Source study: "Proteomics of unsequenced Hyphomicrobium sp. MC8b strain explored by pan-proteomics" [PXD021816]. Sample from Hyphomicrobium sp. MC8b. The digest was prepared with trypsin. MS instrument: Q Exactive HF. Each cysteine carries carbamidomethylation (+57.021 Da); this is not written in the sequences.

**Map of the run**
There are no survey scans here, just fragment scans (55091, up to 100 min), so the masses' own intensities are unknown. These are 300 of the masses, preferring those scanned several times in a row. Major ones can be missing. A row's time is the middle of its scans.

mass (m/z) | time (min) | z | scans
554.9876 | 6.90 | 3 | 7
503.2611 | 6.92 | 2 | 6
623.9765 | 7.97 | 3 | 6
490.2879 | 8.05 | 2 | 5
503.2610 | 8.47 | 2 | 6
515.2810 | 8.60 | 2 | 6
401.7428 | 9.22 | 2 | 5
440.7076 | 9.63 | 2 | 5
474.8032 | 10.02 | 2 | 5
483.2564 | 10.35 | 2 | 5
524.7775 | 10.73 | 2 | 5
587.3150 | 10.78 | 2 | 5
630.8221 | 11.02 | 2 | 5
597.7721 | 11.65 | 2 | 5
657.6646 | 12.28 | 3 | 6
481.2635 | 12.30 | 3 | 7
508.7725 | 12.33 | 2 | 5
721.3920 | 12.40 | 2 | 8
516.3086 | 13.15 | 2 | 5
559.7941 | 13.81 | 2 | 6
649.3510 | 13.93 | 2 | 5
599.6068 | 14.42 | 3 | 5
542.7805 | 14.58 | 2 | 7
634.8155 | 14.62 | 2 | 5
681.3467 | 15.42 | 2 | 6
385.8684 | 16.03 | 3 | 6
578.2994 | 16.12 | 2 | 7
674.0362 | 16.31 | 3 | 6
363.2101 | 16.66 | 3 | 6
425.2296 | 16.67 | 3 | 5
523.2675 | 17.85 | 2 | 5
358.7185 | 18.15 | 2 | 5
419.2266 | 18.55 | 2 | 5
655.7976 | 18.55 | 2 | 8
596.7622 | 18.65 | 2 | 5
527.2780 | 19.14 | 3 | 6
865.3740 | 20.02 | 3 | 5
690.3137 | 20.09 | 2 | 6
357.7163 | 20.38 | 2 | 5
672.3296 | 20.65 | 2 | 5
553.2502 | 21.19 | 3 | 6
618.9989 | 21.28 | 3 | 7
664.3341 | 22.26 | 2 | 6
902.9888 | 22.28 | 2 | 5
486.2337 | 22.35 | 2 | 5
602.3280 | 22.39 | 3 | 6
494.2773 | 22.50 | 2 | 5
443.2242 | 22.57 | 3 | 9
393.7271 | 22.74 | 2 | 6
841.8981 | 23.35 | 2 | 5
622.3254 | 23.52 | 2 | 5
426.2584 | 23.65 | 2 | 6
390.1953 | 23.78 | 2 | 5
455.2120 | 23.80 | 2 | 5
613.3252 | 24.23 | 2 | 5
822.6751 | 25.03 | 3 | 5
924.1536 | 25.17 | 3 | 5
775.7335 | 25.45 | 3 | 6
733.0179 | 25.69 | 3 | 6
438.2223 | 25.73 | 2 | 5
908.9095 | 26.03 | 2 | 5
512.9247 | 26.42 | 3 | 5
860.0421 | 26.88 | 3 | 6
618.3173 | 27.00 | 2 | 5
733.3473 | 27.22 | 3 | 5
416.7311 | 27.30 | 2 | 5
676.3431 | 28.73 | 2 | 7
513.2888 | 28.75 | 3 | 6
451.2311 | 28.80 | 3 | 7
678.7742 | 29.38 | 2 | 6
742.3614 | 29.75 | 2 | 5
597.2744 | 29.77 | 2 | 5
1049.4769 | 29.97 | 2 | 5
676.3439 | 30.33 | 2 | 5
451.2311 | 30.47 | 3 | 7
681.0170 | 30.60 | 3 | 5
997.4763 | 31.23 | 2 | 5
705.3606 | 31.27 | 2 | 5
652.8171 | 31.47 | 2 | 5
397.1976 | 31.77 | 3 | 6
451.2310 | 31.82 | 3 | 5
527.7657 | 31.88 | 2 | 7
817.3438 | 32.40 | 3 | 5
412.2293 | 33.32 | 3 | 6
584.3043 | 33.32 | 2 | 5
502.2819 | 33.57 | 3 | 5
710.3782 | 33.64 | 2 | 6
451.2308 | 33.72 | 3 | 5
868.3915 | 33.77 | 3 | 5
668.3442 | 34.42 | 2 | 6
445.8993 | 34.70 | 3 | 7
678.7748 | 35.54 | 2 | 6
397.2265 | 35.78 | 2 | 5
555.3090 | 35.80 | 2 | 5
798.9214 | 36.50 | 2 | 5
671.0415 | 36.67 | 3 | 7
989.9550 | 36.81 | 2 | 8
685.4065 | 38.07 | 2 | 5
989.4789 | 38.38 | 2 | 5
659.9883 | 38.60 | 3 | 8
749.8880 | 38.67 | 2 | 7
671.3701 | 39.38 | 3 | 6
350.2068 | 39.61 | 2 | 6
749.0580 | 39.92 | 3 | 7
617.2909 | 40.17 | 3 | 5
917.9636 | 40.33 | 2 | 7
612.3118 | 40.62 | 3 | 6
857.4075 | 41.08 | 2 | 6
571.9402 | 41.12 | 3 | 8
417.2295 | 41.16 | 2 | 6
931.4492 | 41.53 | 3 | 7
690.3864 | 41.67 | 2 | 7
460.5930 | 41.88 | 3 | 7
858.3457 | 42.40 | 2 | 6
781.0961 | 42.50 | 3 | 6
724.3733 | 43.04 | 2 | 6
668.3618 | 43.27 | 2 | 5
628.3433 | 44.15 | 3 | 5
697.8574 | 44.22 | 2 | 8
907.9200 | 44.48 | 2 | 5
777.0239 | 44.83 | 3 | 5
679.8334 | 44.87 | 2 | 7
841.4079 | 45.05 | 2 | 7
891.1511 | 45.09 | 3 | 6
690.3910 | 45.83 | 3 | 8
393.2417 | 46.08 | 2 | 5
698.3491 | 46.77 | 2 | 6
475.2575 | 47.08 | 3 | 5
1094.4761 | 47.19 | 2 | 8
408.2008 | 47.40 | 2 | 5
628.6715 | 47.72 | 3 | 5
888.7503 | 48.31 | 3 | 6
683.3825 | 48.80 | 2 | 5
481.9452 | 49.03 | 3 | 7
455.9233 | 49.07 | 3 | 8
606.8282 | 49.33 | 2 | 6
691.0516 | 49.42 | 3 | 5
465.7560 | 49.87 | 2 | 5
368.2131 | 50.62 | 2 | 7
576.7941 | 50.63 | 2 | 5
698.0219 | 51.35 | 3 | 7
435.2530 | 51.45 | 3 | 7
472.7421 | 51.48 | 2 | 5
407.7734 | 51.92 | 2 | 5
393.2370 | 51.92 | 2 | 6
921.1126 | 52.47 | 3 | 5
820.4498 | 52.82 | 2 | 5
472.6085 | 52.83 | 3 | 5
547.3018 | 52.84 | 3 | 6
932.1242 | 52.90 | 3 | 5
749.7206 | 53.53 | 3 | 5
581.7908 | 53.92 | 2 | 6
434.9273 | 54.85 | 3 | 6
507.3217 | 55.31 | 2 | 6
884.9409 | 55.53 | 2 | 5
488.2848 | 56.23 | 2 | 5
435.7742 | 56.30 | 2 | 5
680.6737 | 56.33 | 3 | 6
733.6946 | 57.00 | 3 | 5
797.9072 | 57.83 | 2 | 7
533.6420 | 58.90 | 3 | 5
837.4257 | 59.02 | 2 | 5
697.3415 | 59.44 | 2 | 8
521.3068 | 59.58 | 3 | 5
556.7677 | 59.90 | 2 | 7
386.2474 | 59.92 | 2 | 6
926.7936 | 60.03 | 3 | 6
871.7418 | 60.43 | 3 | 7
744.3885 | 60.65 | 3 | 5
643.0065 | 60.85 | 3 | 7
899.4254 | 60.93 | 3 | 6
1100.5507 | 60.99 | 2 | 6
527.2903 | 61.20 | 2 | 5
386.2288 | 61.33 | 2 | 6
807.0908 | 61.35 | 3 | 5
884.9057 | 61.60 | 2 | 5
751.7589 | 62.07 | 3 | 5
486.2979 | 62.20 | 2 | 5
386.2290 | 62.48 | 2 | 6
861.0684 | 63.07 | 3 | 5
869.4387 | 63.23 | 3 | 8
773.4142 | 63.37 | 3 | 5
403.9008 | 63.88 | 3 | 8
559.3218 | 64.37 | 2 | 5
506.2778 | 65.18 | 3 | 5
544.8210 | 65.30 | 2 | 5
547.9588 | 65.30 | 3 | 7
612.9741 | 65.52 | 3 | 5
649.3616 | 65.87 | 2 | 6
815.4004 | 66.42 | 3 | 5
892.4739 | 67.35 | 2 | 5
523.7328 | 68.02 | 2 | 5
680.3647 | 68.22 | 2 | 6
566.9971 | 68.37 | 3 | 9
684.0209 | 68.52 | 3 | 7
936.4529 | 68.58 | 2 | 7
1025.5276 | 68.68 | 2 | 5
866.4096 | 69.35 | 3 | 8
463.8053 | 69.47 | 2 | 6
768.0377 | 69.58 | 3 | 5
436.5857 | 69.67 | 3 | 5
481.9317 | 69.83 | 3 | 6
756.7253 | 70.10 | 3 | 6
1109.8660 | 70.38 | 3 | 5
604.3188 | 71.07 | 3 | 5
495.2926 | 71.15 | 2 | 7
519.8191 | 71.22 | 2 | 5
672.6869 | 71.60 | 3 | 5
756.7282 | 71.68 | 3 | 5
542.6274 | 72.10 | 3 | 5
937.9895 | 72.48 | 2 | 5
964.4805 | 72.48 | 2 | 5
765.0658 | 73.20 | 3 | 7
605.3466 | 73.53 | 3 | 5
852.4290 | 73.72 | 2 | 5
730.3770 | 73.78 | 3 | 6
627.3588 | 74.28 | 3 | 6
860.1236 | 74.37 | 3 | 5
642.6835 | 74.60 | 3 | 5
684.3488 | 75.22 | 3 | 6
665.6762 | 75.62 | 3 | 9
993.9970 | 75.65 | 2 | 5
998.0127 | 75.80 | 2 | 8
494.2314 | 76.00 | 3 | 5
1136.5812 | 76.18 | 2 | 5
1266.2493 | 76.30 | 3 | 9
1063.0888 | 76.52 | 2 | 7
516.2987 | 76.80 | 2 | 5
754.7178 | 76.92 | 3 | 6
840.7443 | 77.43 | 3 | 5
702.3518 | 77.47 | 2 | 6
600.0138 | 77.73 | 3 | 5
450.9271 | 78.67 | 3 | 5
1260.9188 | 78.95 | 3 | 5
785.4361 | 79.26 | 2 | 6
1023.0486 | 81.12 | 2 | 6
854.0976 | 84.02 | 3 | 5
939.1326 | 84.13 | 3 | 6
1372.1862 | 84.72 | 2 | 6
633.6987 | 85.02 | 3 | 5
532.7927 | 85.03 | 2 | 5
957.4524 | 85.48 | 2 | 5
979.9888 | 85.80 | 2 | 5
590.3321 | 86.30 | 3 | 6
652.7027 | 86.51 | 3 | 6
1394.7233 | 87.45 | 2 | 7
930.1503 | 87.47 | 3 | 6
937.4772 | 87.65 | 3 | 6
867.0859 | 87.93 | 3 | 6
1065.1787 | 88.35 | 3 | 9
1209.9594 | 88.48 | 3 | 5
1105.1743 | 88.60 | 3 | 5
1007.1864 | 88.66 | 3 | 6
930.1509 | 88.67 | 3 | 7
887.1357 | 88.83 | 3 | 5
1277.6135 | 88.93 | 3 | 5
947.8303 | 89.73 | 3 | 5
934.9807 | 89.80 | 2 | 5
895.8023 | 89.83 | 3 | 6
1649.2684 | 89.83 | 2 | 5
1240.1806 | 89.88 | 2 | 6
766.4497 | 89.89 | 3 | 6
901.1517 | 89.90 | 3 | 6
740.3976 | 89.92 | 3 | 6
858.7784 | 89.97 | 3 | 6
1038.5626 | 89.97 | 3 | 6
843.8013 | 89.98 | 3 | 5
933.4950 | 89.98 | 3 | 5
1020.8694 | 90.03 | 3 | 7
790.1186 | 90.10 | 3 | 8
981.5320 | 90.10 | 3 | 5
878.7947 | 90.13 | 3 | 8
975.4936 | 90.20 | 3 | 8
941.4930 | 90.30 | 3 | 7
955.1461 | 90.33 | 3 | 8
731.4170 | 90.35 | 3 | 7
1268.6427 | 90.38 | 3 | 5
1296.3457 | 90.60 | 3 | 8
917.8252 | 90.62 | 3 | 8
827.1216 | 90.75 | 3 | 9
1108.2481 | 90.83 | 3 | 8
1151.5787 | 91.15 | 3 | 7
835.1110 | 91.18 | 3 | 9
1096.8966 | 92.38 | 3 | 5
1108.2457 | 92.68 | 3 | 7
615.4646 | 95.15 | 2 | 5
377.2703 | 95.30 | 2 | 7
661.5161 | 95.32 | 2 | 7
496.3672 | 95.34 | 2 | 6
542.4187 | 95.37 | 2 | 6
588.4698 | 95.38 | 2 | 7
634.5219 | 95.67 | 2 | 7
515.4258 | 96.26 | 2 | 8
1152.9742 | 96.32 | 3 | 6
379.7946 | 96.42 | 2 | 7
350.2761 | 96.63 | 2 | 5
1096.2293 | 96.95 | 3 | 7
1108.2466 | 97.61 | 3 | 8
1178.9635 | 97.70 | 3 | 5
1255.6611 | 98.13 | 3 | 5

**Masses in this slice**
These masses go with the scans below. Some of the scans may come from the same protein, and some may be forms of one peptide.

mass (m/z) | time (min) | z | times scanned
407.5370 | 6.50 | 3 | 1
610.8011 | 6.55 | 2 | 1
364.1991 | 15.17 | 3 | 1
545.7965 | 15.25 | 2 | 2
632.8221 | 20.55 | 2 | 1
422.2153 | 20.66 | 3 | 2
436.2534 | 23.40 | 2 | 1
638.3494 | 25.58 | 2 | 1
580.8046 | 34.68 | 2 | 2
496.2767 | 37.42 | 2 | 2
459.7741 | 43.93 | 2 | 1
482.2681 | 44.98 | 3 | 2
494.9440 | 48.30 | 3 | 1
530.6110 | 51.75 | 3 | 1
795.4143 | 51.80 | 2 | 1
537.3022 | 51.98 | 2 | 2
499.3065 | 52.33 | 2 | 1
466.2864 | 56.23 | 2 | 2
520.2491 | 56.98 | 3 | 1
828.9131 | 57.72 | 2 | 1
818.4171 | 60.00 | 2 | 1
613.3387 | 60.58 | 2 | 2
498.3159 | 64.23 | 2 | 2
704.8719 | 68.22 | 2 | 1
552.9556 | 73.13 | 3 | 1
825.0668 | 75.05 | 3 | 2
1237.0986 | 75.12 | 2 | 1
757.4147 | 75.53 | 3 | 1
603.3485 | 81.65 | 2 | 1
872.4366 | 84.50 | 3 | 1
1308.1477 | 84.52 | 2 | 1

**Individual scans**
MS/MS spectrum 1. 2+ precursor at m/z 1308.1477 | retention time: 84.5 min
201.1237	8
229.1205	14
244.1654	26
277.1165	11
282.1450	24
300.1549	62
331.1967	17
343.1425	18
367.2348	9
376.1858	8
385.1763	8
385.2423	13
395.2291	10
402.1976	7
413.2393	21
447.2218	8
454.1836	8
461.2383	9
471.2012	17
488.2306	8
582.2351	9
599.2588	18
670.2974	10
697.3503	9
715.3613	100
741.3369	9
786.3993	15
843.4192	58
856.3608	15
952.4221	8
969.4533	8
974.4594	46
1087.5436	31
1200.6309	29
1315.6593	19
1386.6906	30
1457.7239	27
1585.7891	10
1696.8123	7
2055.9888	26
Candidate peptides:
1. EVALFPMNQQAADLLMGAP(+15.99)SEAAPK - 0.60
2. EVALFPMNQQAADLLMGAPSEAAP(+15.99)K - 0.35
The fragments leave the site open.
Marked peaks (best match): {"a2": 201.1237, "b2": 229.1205, "y2": 244.1654, "b3-18": 282.1450, "b3": 300.1549, "int PMN": 343.1425, "a4": 385.2423, "b4-18": 395.2291, "b4": 413.2393, "int PMNQ": 471.2012, "int PMNQQ": 599.2588, "int PMNQQA": 670.2974, "y7-18": 697.3503, "y7": 715.3613, "y8": 786.3993, "y9": 843.4192, "y10": 974.4594, "y11": 1087.5436, "y12": 1200.6309, "y13": 1315.6593, "y14": 1386.6906, "y15": 1457.7239, "y16": 1585.7891, "y17-17": 1696.8123, "y20": 2055.9888}

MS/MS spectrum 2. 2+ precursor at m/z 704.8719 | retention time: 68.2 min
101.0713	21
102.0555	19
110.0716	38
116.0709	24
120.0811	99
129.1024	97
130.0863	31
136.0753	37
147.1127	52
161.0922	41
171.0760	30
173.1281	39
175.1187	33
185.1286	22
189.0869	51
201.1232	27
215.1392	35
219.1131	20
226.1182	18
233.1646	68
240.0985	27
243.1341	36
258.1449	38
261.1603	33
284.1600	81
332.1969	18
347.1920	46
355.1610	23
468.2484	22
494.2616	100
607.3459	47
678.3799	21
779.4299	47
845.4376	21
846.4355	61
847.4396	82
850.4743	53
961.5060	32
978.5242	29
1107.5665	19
Candidate peptides:
1. TSLEQATAIFAEK - 0.99
Marked peaks: {"imm Q": 101.0713, "imm E": 102.0555, "imm F": 120.0811, "y1-18": 129.1024, "y1-17": 130.0863, "y1": 147.1127, "a2": 161.0922, "b2-18": 171.0760, "int SL-28": 173.1281, "int AI": 185.1286, "b2": 189.0869, "int SL": 201.1232, "int LE-28": 215.1392, "int FA": 219.1131, "int IF-28": 233.1646, "int LE": 243.1341, "y2-18": 258.1449, "int IF": 261.1603, "b3-18": 284.1600, "int AIF": 332.1969, "y3": 347.1920, "y4": 494.2616, "y5": 607.3459, "y6": 678.3799, "y7": 779.4299, "y8": 850.4743, "y9-17": 961.5060, "y9": 978.5242, "y10": 1107.5665}

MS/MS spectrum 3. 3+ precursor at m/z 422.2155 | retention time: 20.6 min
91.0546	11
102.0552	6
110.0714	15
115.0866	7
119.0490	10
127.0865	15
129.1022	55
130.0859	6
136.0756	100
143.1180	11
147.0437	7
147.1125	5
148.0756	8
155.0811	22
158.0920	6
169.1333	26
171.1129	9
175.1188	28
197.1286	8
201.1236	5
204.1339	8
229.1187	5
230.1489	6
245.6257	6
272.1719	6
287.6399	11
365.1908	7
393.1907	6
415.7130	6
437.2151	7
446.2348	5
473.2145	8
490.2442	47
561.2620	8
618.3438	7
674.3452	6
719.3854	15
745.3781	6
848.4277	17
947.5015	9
Candidate peptides:
1. YGPVETKPMSR - 0.99
Marked peaks: {"imm E": 102.0552, "int GP-28": 127.0865, "imm Y": 136.0756, "int GP": 155.0811, "y1-17": 158.0920, "int PV-28": 169.1333, "y1": 175.1188, "int PV": 197.1286, "int VE-28": 201.1236, "int VE": 229.1187, "int TK": 230.1489, "y4^2": 245.6257, "y3": 393.1907, "y7-18^2": 415.7130, "y4-17": 473.2145, "y4": 490.2442, "y5": 618.3438, "y6": 719.3854, "y7": 848.4277, "y8": 947.5015}

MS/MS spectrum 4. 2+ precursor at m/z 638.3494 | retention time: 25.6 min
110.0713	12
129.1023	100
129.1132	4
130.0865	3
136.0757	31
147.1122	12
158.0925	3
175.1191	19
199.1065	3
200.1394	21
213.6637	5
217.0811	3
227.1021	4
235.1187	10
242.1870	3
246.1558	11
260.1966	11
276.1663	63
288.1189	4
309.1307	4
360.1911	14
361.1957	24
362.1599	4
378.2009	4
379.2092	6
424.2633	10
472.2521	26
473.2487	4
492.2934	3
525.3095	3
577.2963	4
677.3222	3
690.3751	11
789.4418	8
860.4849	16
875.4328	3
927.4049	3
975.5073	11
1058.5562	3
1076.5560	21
Candidate peptides:
1. AKTDAVISVDTR - 0.99
Marked peaks: {"imm R": 129.1132, "y1-17": 158.0925, "y1": 175.1191, "b2": 200.1394, "int TD": 217.0811, "y2": 276.1663, "int TDA": 288.1189, "y4-18": 472.2521, "y5": 577.2963, "y6": 690.3751, "y7": 789.4418, "y8": 860.4849, "y9": 975.5073, "y10-18": 1058.5562, "y10": 1076.5560}

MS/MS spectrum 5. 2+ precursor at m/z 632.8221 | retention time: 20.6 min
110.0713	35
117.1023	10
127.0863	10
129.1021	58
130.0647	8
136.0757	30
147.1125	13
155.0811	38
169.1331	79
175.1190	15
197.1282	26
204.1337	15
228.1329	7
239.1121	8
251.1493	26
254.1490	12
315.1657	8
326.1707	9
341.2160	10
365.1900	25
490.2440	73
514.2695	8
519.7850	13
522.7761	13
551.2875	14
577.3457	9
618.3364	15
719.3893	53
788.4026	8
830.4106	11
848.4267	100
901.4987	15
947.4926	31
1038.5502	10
Same neutral mass as scan 3, at another charge and at about the same time. The peaks in common include that scan's y1, y4, y5, y6, y7 and y8.
Candidate peptides:
1. YGPVETKPMSR - 0.99
Marked peaks: {"int GP-28": 127.0863, "imm Y": 136.0757, "int GP": 155.0811, "int PV-28": 169.1331, "y1": 175.1190, "int PV": 197.1282, "int GPV": 254.1490, "int PVE": 326.1707, "y4": 490.2440, "y9-17^2": 514.2695, "y9^2": 522.7761, "y10^2": 551.2875, "y5": 618.3364, "y6": 719.3893, "y7-18": 830.4106, "y7": 848.4267, "y8": 947.4926}
Probably mixed in: VQHLVQVEEGK (2+, m/z 633.35): y1 147.1125, y2 204.1337, b2 228.1329, b3 365.1900, b5 577.3457, y8 901.4987, y9 1038.5502

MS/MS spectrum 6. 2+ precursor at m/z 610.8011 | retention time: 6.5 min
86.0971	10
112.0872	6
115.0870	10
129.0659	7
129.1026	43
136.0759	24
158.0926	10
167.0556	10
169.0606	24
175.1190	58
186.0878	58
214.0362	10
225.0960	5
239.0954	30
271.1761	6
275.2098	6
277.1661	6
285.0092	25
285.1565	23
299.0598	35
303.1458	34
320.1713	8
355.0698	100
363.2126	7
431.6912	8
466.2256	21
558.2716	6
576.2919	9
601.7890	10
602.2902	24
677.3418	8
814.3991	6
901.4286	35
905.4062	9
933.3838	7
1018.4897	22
Candidate peptides:
1. YRSHTCGALR - 0.99
Marked peaks: {"imm L/I": 86.0971, "imm R-17": 112.0872, "imm Y": 136.0759, "y1-17": 158.0926, "y1": 175.1190, "y2-17": 271.1761, "b2-17": 303.1458, "b2": 320.1713, "y5": 576.2919, "prec-18^2": 601.7890, "prec-17^2": 602.2902, "y6": 677.3418, "y7": 814.3991, "y8": 901.4286}

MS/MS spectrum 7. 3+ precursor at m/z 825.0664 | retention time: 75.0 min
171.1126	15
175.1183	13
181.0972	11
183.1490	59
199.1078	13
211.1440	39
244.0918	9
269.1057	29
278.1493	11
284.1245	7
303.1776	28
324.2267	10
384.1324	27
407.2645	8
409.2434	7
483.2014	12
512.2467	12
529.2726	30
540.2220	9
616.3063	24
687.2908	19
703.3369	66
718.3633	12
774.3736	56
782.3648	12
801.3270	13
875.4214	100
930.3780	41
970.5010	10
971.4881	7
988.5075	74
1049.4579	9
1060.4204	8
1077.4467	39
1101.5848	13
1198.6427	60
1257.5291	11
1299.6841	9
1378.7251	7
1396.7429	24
Candidate peptides: no reliable match

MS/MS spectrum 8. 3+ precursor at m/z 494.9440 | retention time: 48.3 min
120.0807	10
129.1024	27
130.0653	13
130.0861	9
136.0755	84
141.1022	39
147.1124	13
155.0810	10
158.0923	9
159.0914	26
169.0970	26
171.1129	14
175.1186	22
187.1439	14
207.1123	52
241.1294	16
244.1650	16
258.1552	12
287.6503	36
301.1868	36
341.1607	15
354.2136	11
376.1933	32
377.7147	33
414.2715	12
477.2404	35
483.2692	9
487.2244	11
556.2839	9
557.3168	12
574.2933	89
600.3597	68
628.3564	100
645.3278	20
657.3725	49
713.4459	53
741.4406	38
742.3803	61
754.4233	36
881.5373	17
Candidate peptides:
1. VRVW(+15.99)AIPAPTGGSR - 0.65
Marked peaks: {"b2-17^2": 120.0807, "int PA-28": 141.1022, "y1-17": 158.0923, "imm W": 159.0914, "int PA": 169.0970, "y1": 175.1186, "y6^2": 287.6503, "y4": 376.1933, "y5": 477.2404, "y6-18": 556.2839, "b4": 557.3168, "y6": 574.2933, "a5": 600.3597, "b5": 628.3564, "y7": 645.3278, "a6": 713.4459, "b6": 741.4406, "y8": 742.3803}

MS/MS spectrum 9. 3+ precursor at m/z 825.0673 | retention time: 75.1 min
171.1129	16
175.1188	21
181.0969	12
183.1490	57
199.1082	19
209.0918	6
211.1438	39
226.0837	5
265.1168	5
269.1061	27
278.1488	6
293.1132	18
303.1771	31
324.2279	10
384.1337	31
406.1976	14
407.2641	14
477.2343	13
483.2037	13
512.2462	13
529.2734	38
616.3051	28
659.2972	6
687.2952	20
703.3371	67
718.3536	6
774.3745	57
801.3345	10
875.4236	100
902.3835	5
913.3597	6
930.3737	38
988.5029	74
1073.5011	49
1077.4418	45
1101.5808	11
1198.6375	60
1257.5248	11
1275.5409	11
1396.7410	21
Candidate peptides: unidentified

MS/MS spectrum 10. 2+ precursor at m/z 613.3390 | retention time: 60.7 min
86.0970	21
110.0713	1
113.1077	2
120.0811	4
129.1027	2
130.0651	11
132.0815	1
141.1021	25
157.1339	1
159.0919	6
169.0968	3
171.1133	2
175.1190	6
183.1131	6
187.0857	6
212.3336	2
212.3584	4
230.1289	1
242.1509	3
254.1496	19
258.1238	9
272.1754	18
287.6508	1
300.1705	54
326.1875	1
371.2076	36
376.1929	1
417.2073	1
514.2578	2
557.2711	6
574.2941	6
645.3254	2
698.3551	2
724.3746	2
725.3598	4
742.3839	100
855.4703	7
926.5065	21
Candidate peptides:
1. IWAIPAPTGGSR - 0.99
Marked peaks: {"imm L/I": 86.0970, "int PA-28": 141.1021, "imm W": 159.0919, "int PA": 169.0968, "y1": 175.1190, "int WA-28": 230.1289, "int WA": 258.1238, "a2": 272.1754, "y6^2": 287.6508, "b2": 300.1705, "b3": 371.2076, "y4": 376.1929, "y6-17": 557.2711, "y6": 574.2941, "y7": 645.3254, "y8-18": 724.3746, "y8-17": 725.3598, "y8": 742.3839, "y9": 855.4703, "y10": 926.5065}

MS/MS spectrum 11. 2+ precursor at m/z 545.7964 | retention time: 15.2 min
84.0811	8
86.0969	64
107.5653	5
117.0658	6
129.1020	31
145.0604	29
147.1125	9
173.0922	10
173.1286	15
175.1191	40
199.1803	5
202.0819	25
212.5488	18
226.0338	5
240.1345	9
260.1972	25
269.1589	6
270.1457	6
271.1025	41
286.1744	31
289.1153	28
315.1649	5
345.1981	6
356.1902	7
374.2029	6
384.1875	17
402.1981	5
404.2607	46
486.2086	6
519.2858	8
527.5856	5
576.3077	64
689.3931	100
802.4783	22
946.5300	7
Candidate peptides:
1. SGGSILGDKTR - 0.99
Marked peaks: {"imm K-17": 84.0811, "imm L/I": 86.0969, "a2": 117.0658, "b2": 145.0604, "y1": 175.1191, "b3": 202.0819, "b4-18": 271.1025, "b4": 289.1153, "int GGSI": 315.1649, "y6^2": 345.1981, "a5": 374.2029, "b5-18": 384.1875, "b5": 402.1981, "y3": 404.2607, "y4": 519.2858, "y5": 576.3077, "y6": 689.3931, "y7": 802.4783, "y9": 946.5300}

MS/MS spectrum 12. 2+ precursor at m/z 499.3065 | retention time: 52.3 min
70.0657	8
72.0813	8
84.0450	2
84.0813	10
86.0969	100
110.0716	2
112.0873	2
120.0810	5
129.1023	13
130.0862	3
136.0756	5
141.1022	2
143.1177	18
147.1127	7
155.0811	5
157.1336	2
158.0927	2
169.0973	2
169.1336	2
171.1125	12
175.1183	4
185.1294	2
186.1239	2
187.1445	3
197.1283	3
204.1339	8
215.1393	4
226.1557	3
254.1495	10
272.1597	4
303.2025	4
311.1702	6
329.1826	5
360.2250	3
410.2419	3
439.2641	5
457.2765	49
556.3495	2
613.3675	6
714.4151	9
Candidate peptides:
1. LGITGVPGVGK - 0.99
Marked peaks: {"imm P": 70.0657, "imm V": 72.0813, "imm K-17": 84.0813, "imm L/I": 86.0969, "y1-18": 129.1023, "y1-17": 130.0862, "a2": 143.1177, "y1": 147.1127, "int PG": 155.0811, "int VP-28": 169.1336, "b2": 171.1125, "y2-18": 186.1239, "int IT-28": 187.1445, "int VP": 197.1283, "y2": 204.1339, "int IT": 215.1393, "int GVP": 254.1495, "int GIT": 272.1597, "y3": 303.2025, "int GVPG": 311.1702, "int GITG": 329.1826, "y4": 360.2250, "y5": 457.2765, "y6": 556.3495, "y7": 613.3675, "y8": 714.4151}

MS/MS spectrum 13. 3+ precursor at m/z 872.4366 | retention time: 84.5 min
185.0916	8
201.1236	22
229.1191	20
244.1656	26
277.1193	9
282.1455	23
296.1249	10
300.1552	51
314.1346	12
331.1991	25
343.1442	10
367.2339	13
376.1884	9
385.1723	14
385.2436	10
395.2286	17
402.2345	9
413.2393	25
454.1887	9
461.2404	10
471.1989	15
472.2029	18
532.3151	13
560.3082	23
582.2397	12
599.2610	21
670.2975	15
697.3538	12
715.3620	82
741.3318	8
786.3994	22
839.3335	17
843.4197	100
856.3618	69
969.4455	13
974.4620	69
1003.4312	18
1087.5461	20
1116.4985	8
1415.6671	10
Candidate peptides:
1. EVALFPMNQQAADLLMGAPSEAAP(+15.99)K - 0.90
2. EVALFPMNQQAADLLMGAP(+15.99)SEAAPK - 0.05
The fragments leave the site open.
Marked peaks (best match): {"int PS": 185.0916, "a2": 201.1236, "b2": 229.1191, "b3-18": 282.1455, "int PSE-18": 296.1249, "b3": 300.1552, "int PSE": 314.1346, "y3": 331.1991, "int PMN": 343.1442, "int APSE": 385.1723, "a4": 385.2436, "b4-18": 395.2286, "y4": 402.2345, "b4": 413.2393, "int PMNQ": 471.1989, "a5": 532.3151, "b5": 560.3082, "int PMNQQ": 599.2610, "int PMNQQA": 670.2975, "y7-18": 697.3538, "y7": 715.3620, "y8": 786.3994, "y9": 843.4197, "y10": 974.4620, "y11": 1087.5461, "b13": 1415.6671}

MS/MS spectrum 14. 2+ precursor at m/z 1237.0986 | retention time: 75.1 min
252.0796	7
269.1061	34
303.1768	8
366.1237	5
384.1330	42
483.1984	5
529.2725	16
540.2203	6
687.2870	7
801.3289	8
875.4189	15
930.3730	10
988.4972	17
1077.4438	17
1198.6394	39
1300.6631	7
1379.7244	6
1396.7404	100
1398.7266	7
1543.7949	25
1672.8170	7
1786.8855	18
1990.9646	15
Candidate peptides: none found

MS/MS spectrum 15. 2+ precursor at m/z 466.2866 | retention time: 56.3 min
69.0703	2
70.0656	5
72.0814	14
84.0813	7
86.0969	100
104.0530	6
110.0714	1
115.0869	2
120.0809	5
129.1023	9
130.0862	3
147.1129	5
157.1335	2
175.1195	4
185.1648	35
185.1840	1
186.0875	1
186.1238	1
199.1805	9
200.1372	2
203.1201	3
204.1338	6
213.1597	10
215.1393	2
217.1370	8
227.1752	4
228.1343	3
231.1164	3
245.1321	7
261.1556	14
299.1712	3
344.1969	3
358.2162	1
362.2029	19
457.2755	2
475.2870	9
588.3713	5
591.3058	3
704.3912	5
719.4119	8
Candidate peptides:
1. IVMLLTGGK - 0.99
Marked peaks: {"imm V": 72.0814, "imm K-17": 84.0813, "imm L/I": 86.0969, "imm M": 104.0530, "y1-18": 129.1023, "y1-17": 130.0862, "y1": 147.1129, "a2": 185.1648, "y2-18": 186.1238, "int LL-28": 199.1805, "int VM-28": 203.1201, "y2": 204.1338, "b2": 213.1597, "int LT": 215.1393, "int ML-28": 217.1370, "int LL": 227.1752, "int VM": 231.1164, "int ML": 245.1321, "y3": 261.1556, "b3": 344.1969, "int MLL": 358.2162, "y4": 362.2029, "y5": 475.2870, "y6": 588.3713, "y7": 719.4119}

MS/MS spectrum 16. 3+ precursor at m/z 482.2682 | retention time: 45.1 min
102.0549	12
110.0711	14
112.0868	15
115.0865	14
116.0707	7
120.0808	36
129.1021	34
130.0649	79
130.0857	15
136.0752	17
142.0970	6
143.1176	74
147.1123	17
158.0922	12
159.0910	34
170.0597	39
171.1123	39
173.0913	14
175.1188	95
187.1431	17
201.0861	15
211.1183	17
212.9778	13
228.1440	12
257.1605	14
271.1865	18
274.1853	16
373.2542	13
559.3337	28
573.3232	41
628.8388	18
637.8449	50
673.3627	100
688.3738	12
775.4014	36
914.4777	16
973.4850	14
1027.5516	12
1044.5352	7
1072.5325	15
Candidate peptides:
1. VAETLRSEWVVR - 0.99
Marked peaks: {"imm E": 102.0549, "imm R-17": 112.0868, "a2": 143.1176, "y1-17": 158.0922, "imm W": 159.0910, "b2": 171.1123, "int AE-28": 173.0913, "y1": 175.1188, "int AE": 201.0861, "y2-17": 257.1605, "y2": 274.1853, "y3": 373.2542, "y4": 559.3337, "y9^2": 573.3232, "y10-18^2": 628.8388, "y10^2": 637.8449, "y11^2": 673.3627, "y5": 688.3738, "y6": 775.4014, "y7-17": 914.4777, "b9": 1072.5325}

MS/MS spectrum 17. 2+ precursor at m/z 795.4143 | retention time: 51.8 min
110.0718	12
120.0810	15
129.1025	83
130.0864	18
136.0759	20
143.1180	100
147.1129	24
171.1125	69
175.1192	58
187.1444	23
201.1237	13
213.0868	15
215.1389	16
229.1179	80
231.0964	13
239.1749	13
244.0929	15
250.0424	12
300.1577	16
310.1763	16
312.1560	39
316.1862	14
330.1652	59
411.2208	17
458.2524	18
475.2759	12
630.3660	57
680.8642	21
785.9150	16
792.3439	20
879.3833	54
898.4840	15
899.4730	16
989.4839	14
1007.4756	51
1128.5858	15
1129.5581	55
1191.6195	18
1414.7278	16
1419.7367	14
Candidate peptides:
1. GILDALKSHEDTYK - 0.99
Marked peaks: {"imm H": 110.0718, "y1-18": 129.1025, "y1-17": 130.0864, "imm Y": 136.0759, "a2": 143.1180, "y1": 147.1129, "b2": 171.1125, "int LDA": 300.1577, "y2": 310.1763, "y3": 411.2208, "y6": 792.3439, "y7": 879.3833, "y8": 1007.4756}

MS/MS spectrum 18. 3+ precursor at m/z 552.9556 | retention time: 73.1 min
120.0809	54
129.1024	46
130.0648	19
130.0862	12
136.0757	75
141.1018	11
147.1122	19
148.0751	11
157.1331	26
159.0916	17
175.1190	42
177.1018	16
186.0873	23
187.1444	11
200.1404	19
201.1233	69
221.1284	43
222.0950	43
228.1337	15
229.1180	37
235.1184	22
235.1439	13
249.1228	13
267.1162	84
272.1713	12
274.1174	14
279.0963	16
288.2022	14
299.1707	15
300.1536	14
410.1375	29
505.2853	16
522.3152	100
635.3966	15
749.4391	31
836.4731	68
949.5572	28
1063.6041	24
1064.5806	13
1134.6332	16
Candidate peptides:
1. MYDIANLSNLPHLR - 0.99
Marked peaks: {"imm Y": 136.0757, "y1": 175.1190, "int AN": 186.0873, "int NL-28": 200.1404, "int LS": 201.1233, "int NL": 228.1337, "int DI": 229.1180, "int PH": 235.1184, "a2": 267.1162, "int YD": 279.0963, "y2": 288.2022, "int IAN": 299.1707, "int DIA": 300.1536, "b3": 410.1375, "y4-17": 505.2853, "y4": 522.3152, "y5": 635.3966, "y6": 749.4391, "y7": 836.4731, "y8": 949.5572, "y9": 1063.6041, "y10": 1134.6332}

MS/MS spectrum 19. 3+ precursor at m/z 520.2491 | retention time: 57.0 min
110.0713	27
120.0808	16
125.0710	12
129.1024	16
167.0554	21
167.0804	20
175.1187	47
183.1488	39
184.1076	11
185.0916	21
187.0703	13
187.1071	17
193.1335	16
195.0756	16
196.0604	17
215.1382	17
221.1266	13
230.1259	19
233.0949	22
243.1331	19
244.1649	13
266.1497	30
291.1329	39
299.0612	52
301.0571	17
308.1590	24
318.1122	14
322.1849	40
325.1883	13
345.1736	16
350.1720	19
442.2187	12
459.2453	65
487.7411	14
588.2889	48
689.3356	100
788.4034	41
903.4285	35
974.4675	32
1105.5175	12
Candidate peptides:
1. NPIEMADVTEHFR - 0.99
Marked peaks: {"imm H": 110.0713, "imm F": 120.0808, "y1": 175.1187, "a2": 184.1076, "int AD": 187.0703, "b2-17": 195.0756, "int IE-28": 215.1382, "y3^2": 230.1259, "int IE": 243.1331, "b3-17": 308.1590, "int MAD": 318.1122, "y2": 322.1849, "b3": 325.1883, "y5^2": 345.1736, "y3-17": 442.2187, "y3": 459.2453, "y8^2": 487.7411, "y4": 588.2889, "y5": 689.3356, "y6": 788.4034, "y7": 903.4285, "y8": 974.4675, "y9": 1105.5175}

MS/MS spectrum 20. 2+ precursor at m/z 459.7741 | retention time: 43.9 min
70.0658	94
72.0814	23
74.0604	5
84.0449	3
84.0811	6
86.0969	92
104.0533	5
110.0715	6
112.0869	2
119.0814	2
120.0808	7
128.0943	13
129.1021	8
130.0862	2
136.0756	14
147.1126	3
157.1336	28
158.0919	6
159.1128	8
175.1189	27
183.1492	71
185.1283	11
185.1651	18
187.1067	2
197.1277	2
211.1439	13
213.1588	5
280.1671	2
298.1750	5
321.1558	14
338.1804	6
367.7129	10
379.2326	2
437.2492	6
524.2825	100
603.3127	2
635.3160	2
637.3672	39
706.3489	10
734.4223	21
Candidate peptides:
1. LAPISVYR - 0.99
Marked peaks: {"imm P": 70.0658, "imm V": 72.0814, "imm L/I": 86.0969, "imm R-17": 112.0869, "imm Y": 136.0756, "a2": 157.1336, "y1-17": 158.0919, "int SV-28": 159.1128, "y1": 175.1189, "int PI-28": 183.1492, "b2": 185.1283, "int SV": 187.1067, "int PI": 211.1439, "int PIS-18": 280.1671, "int PIS": 298.1750, "y2-17": 321.1558, "y2": 338.1804, "y6^2": 367.7129, "y3": 437.2492, "y4": 524.2825, "y5": 637.3672, "y6": 734.4223}

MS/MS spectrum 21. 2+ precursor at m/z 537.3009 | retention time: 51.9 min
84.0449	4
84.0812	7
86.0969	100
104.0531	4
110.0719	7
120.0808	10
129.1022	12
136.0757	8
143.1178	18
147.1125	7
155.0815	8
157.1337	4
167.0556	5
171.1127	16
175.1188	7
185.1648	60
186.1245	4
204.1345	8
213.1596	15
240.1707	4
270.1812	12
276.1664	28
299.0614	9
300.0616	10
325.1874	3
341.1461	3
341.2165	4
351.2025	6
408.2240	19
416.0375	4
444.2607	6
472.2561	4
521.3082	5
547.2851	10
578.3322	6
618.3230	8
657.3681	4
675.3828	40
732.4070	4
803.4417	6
Candidate peptides:
1. IVADPGIGFGK - 0.99
Marked peaks: {"imm K-17": 84.0812, "imm L/I": 86.0969, "imm F": 120.0808, "y1-18": 129.1022, "int VA-28": 143.1178, "y1": 147.1125, "int PG": 155.0815, "int VA": 171.1127, "a2": 185.1648, "y2-18": 186.1245, "y2": 204.1345, "b2": 213.1596, "int PGIG": 325.1874, "int ADPG": 341.1461, "y3": 351.2025, "y4": 408.2240, "int PGIGF": 472.2561, "y5": 521.3082, "y6": 578.3322, "y7": 675.3828}

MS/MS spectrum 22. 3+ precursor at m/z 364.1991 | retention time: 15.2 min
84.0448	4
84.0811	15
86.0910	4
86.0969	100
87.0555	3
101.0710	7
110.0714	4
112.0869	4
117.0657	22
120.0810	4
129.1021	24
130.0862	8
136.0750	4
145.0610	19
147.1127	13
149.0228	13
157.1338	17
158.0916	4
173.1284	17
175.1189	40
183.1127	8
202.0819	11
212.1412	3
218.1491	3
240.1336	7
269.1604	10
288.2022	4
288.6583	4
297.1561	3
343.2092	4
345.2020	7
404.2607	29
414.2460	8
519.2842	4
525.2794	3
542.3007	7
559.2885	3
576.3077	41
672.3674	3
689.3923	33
The same neutral mass as scan 11, in a different charge state and at about the same time. The peaks in common include scan 11's b2, b3, y1, y3, y4, y5, y6 and y6^2.
Candidate peptides:
1. SGGSILGDKTR - 0.99
Marked peaks: {"imm K-17": 84.0811, "imm L/I": 86.0969, "imm R-17": 112.0869, "a2": 117.0657, "b2": 145.0610, "y1-17": 158.0916, "y1": 175.1189, "b3": 202.0819, "y5^2": 288.6583, "y6^2": 345.2020, "y3": 404.2607, "y4": 519.2842, "y5-17": 559.2885, "y5": 576.3077, "y6-17": 672.3674, "y6": 689.3923}

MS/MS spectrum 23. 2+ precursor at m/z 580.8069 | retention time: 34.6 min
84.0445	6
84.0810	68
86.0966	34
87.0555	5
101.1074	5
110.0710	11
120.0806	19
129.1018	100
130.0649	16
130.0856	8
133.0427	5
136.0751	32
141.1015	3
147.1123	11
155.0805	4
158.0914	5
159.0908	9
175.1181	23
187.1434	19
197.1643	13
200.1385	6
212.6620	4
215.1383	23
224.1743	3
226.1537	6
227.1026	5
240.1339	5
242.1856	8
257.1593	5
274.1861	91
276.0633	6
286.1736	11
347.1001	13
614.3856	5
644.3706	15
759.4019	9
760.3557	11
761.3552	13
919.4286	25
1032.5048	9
Candidate peptides:
1. KICDALADVR - 0.99
Marked peaks: {"imm K-17": 84.0810, "imm L/I": 86.0966, "a1": 101.1074, "imm C(cam)": 133.0427, "y1-17": 158.0914, "y1": 175.1181, "b2-18": 224.1743, "b2": 242.1856, "y2-17": 257.1593, "y2": 274.1861, "int CDA": 347.1001, "y6": 644.3706, "y7": 759.4019, "y8": 919.4286, "y9": 1032.5048}

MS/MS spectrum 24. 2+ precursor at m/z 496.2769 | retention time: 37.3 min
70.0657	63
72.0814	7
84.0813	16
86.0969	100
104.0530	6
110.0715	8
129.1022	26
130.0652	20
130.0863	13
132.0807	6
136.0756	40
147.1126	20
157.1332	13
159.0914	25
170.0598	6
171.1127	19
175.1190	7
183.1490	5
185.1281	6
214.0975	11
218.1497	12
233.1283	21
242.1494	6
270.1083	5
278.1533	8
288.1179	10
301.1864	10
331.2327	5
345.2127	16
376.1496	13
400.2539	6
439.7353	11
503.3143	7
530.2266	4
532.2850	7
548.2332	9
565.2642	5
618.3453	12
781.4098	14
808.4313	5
Candidate peptides:
1. IPYDTAIAK - 0.99
Marked peaks: {"imm P": 70.0657, "imm K-17": 84.0813, "imm L/I": 86.0969, "y1-18": 129.1022, "y1-17": 130.0863, "imm Y": 136.0756, "y1": 147.1126, "int AI-28": 157.1332, "a2": 183.1490, "int AI": 185.1281, "y2": 218.1497, "int DTA-18": 270.1083, "int DTA": 288.1179, "y3": 331.2327, "int PYD": 376.1496, "y8^2": 439.7353, "y5": 503.3143, "int PYDTA": 548.2332, "y6": 618.3453, "y7": 781.4098}

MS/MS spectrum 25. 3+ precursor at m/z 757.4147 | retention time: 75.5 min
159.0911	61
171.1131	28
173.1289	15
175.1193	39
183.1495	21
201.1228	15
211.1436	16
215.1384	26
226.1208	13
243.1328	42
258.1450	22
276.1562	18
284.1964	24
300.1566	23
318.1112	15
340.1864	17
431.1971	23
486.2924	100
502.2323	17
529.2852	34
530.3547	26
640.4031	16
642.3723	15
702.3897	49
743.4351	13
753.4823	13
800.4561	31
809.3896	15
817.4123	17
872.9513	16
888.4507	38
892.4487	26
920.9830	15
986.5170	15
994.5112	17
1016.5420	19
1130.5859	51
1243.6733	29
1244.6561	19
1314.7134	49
Candidate peptides: none found

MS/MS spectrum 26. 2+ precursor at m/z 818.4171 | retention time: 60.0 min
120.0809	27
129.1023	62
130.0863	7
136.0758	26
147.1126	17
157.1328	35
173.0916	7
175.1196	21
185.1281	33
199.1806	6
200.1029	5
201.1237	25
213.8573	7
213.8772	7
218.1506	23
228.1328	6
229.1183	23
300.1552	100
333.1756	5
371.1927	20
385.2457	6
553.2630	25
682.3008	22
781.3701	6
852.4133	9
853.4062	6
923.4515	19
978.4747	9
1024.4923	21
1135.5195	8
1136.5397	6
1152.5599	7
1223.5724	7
Candidate peptides:
1. ALDLAQTAAVEGYN(+0.98)AK - 0.99
Marked peaks: {"y1-18": 129.1023, "y1-17": 130.0863, "imm Y": 136.0758, "y1": 147.1126, "a2": 157.1328, "int TA": 173.0916, "b2": 185.1281, "int AQ": 200.1029, "y2-17": 201.1237, "y2": 218.1506, "int LD": 229.1183, "b3": 300.1552, "y3": 333.1756, "int AAVE": 371.1927, "y5": 553.2630, "y6": 682.3008, "y7": 781.3701, "y8": 852.4133, "y9": 923.4515, "y10": 1024.4923, "y11-17": 1135.5195, "y11": 1152.5599, "y12": 1223.5724}

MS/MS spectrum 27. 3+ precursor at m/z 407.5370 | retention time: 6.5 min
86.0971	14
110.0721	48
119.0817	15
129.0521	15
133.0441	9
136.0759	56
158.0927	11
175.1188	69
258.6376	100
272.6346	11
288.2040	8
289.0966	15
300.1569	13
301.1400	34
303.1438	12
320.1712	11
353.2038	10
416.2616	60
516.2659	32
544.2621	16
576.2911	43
Same neutral mass as scan 6, in a different charge state and at about the same time. The peaks in common include scan 6's b2, y1 and y5.
Candidate peptides:
1. YRSHTCGALR - 0.99
Marked peaks: {"imm L/I": 86.0971, "imm H": 110.0721, "imm C(cam)": 133.0441, "imm Y": 136.0759, "y1-17": 158.0927, "y1": 175.1188, "b4^2": 272.6346, "y2": 288.2040, "int CGA": 289.0966, "b2-17": 303.1438, "b2": 320.1712, "y4": 416.2616, "a4": 516.2659, "b4": 544.2621, "y5": 576.2911}

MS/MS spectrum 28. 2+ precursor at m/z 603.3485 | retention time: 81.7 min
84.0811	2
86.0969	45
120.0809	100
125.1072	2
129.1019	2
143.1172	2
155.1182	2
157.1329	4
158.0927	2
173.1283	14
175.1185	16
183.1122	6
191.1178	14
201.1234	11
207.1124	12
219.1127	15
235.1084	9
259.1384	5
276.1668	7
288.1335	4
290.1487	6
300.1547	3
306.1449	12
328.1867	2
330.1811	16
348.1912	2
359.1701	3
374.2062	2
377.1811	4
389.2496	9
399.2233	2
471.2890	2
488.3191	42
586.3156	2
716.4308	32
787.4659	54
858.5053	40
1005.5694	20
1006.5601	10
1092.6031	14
Candidate peptides:
1. LSFAALDVLTR - 0.99
Marked peaks: {"imm L/I": 86.0969, "imm F": 120.0809, "y1-17": 158.0927, "a2": 173.1283, "y1": 175.1185, "b2-18": 183.1122, "int FA-28": 191.1178, "b2": 201.1234, "int SF-28": 207.1124, "int FA": 219.1127, "int SF": 235.1084, "y2-17": 259.1384, "y2": 276.1668, "int SFA-18": 288.1335, "int FAA": 290.1487, "int ALD": 300.1547, "int SFA": 306.1449, "int LDV": 328.1867, "b3-18": 330.1811, "b3": 348.1912, "int SFAA": 377.1811, "y3": 389.2496, "int ALDV": 399.2233, "y4-17": 471.2890, "y4": 488.3191, "y5-17": 586.3156, "y6": 716.4308, "y7": 787.4659, "y8": 858.5053, "y9": 1005.5694, "y10": 1092.6031}

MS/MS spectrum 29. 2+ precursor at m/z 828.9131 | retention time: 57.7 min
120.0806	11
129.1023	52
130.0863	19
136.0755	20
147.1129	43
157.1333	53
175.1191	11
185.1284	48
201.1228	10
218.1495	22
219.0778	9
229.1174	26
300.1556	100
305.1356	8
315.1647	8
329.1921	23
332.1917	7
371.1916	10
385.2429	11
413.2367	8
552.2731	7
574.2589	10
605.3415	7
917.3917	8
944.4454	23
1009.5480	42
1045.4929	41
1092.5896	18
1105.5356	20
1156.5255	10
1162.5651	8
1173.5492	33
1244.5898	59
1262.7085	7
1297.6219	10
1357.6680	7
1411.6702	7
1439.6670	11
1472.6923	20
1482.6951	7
Against scan 26, this peptide measures about 20.99 Da heavier. Recurring here: that scan's b2, b3, y1 and y2. Moved by the same mass: scan 26's y9 to 944.4454, y10 to 1045.4929, y11 to 1173.5492, y12 to 1244.5898.
Candidate peptides:
1. ALDLAQTAAVEGYNAK, carrying a sodium ion in place of a proton (+21.982 Da) at an undetermined site - 0.90
Marked peaks: {"y1-18": 129.1023, "y1-17": 130.0863, "imm Y": 136.0755, "y1": 147.1129, "a2": 157.1333, "b2": 185.1284, "y2-17": 201.1228, "y2": 218.1495, "int LD": 229.1174, "b3": 300.1556, "y3-17": 315.1647, "y3": 332.1917, "a4": 385.2429, "b4": 413.2367, "y5": 552.2731, "y9": 944.4454, "y10": 1045.4929, "b11": 1105.5356, "y11-17": 1156.5255, "b12": 1162.5651, "y11": 1173.5492, "y12": 1244.5898, "y13": 1357.6680, "a14": 1411.6702, "b14": 1439.6670, "y14": 1472.6923}

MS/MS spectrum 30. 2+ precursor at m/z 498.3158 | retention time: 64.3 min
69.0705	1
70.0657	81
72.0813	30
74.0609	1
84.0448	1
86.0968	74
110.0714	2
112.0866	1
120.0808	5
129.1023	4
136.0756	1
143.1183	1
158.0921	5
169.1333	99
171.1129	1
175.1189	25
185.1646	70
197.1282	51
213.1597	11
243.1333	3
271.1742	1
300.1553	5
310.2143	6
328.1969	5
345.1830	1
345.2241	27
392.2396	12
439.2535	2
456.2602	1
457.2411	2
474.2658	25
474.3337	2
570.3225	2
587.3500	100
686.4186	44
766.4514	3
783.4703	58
Candidate peptides:
1. VIPVIEGLR - 0.50
2. VLPVIEGLR - 0.50
The sequence fits with Ile and with Leu.
Marked peaks (best match): {"imm P": 70.0657, "imm V": 72.0813, "imm E-18": 84.0448, "imm L/I": 86.0968, "imm R-17": 112.0866, "int GL-28": 143.1183, "y1-17": 158.0921, "int PV-28": 169.1333, "int GL": 171.1129, "y1": 175.1189, "a2": 185.1646, "int PV": 197.1282, "b2": 213.1597, "int IE": 243.1333, "y2-17": 271.1742, "int IEG": 300.1553, "b3": 310.2143, "y3-17": 328.1969, "y3": 345.2241, "y7^2": 392.2396, "int PVIE": 439.2535, "y4-18": 456.2602, "y4-17": 457.2411, "y4": 474.2658, "y5-17": 570.3225, "y5": 587.3500, "y6": 686.4186, "y7-17": 766.4514, "y7": 783.4703}

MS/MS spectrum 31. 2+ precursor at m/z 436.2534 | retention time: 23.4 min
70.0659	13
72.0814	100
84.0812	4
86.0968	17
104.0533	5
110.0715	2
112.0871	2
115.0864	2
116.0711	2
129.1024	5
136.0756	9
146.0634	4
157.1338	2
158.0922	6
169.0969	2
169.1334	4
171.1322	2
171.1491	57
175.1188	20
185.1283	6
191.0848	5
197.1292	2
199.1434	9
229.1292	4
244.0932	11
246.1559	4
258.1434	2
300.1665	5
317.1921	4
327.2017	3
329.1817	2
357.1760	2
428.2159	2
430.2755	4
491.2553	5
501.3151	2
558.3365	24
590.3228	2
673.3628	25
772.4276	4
Candidate peptides:
1. VVDGALAAR - 0.99
Marked peaks: {"imm V": 72.0814, "imm L/I": 86.0968, "imm R-17": 112.0871, "int AL-28": 157.1338, "y1-17": 158.0922, "a2": 171.1491, "y1": 175.1188, "int AL": 185.1283, "b2": 199.1434, "y2-17": 229.1292, "int DGA": 244.0932, "y2": 246.1559, "y3-17": 300.1665, "y3": 317.1921, "int ALAA": 327.2017, "int DGAL": 357.1760, "y4": 430.2755, "y5": 501.3151, "y6": 558.3365, "y7": 673.3628, "y8": 772.4276}

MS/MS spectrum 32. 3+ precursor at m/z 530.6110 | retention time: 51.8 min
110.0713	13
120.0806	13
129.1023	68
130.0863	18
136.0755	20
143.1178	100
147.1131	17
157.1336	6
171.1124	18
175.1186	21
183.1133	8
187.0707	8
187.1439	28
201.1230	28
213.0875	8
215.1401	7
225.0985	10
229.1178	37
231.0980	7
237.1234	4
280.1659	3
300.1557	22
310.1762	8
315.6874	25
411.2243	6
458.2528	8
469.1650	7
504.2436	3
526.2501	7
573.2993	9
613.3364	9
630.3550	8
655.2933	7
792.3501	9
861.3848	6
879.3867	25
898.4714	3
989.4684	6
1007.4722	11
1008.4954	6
The same neutral mass as scan 17, at another charge and at about the same time. Shared peaks include scan 17's b2, y1, y2, y3, y6, y7 and y8.
Candidate peptides:
1. GILDALKSHEDTYK - 0.99
Marked peaks: {"imm H": 110.0713, "y1-18": 129.1023, "y1-17": 130.0863, "imm Y": 136.0755, "a2": 143.1178, "y1": 147.1131, "b2": 171.1124, "int DA": 187.0707, "int LD-28": 201.1230, "int SH": 225.0985, "int LD": 229.1178, "int LDA": 300.1557, "y2": 310.1762, "y3": 411.2243, "int SHED": 469.1650, "y8^2": 504.2436, "y4": 526.2501, "y5": 655.2933, "y6": 792.3501, "y7": 879.3867, "y8-18": 989.4684, "y8": 1007.4722}

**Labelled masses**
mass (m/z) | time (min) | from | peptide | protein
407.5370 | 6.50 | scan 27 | YRSHTCGALR | aspS
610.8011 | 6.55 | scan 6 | YRSHTCGALR | aspS
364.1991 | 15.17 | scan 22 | SGGSILGDKTR | Membrane ATPase/protein kinase (N0B9P8)
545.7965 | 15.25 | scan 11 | SGGSILGDKTR | Membrane ATPase/protein kinase (N0B9P8)
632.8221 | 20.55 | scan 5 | YGPVETKPMSR | Dihydrolipoamide acetyltransferase component of pyruvate dehydrogenase complex (A0A1I7MUY8)
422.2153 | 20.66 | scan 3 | YGPVETKPMSR | Dihydrolipoamide acetyltransferase component of pyruvate dehydrogenase complex (A0A1I7MUY8)
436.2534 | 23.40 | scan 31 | VVDGALAAR | Dihydrolipoamide acetyltransferase component of pyruvate dehydrogenase complex (A0A1I7MUY8)
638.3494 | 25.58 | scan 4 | AKTDAVISVDTR | Dihydropteroate synthase (A0A1I7MZM7)
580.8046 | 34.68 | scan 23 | KICDALADVR | Dihydrolipoamide acetyltransferase component of pyruvate dehydrogenase complex (A0A1I7MUY8)
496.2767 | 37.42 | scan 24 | IPYDTAIAK | aspS
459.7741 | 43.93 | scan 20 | LAPISVYR | Fur family transcriptional regulator, zinc uptake regulator (A0A1I7NQ80)
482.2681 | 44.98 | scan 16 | VAETLRSEWVVR | aspS
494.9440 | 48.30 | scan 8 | VRVW(+15.99)AIPAPTGGSR (uncertain) | a variant or close relative of aspS, if the peptide is right
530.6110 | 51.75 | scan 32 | GILDALKSHEDTYK | -
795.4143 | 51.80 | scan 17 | GILDALKSHEDTYK | -
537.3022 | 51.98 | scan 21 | IVADPGIGFGK | Dihydropteroate synthase (A0A1I7MZM7)
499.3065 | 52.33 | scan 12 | LGITGVPGVGK | Membrane ATPase/protein kinase (N0B9P8)
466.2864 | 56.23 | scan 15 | IVMLLTGGK | aspS
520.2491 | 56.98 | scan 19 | NPIEMADVTEHFR | aspS
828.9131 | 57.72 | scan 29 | ALDLAQTAAVEGYNAK, carrying a sodium ion in place of a proton (+21.982 Da) at an undetermined site | -
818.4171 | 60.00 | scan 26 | ALDLAQTAAVEGYN(+0.98)AK | -
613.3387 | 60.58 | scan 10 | IWAIPAPTGGSR | aspS
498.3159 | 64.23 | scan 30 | VIPVIEGLR (I or L uncertain) | a variant or close relative of Dihydropteroate synthase (A0A1I7MZM7)
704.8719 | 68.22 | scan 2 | TSLEQATAIFAEK | Fur family transcriptional regulator, zinc uptake regulator (A0A1I7NQ80)
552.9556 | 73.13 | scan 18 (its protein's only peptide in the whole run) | MYDIANLSNLPHLR | Alkylhydroperoxidase AhpD family core domain-containing protein (A0A1I7MTD2) (rests on one peptide)
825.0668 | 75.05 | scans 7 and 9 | no label | -
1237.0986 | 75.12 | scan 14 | no label | -
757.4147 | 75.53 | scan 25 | no label | -
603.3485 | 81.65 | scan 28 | LSFAALDVLTR | Dihydropteroate synthase (A0A1I7MZM7)
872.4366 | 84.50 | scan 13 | EVALFPMNQQAADLLMGAPSEAAP(+15.99)K (site uncertain) | aspS
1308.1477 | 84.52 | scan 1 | EVALFPMNQQAADLLMGAP(+15.99)SEAAPK (site uncertain) | aspS

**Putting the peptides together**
- Scans 1, 6, 10, 13, 15, 16, 19, 24 and 27: 7 peptides of Aspartate--tRNA(Asp/Asn) ligase (aspS, A0A1I7NQC1, Hyphomicrobium facile). These scans cover residues 9-18, 66-77, 282-290, 300-312, 331-342, 551-559 and 563-587 of its 603 residues. Scan 8 may belong here too.
- Scans 2 and 20: 2 peptides of Fur family transcriptional regulator, zinc uptake regulator (SAMN04488557_2774, A0A1I7NQ80, Hyphomicrobium facile). These scans cover residues 17-29 and 67-74 of its 163 residues.
- Scans 3, 5, 23 and 31: 3 peptides of Dihydrolipoamide acetyltransferase component of pyruvate dehydrogenase complex (SAMN04488557_0382, A0A1I7MUY8, Hyphomicrobium facile). These scans cover residues 206-216, 412-420 and 424-433 of its 437 residues.
- Scans 4, 21, 28 and 30: 4 peptides of Dihydropteroate synthase (SAMN04488557_0872, A0A1I7MZM7, Hyphomicrobium facile) or of its close relatives.
- Scans 11, 12 and 22: 2 peptides of Membrane ATPase/protein kinase (HYPDE_36428, N0B9P8, Hyphomicrobium denitrificans). These scans cover residues 63-73 and 103-113 of its 333 residues.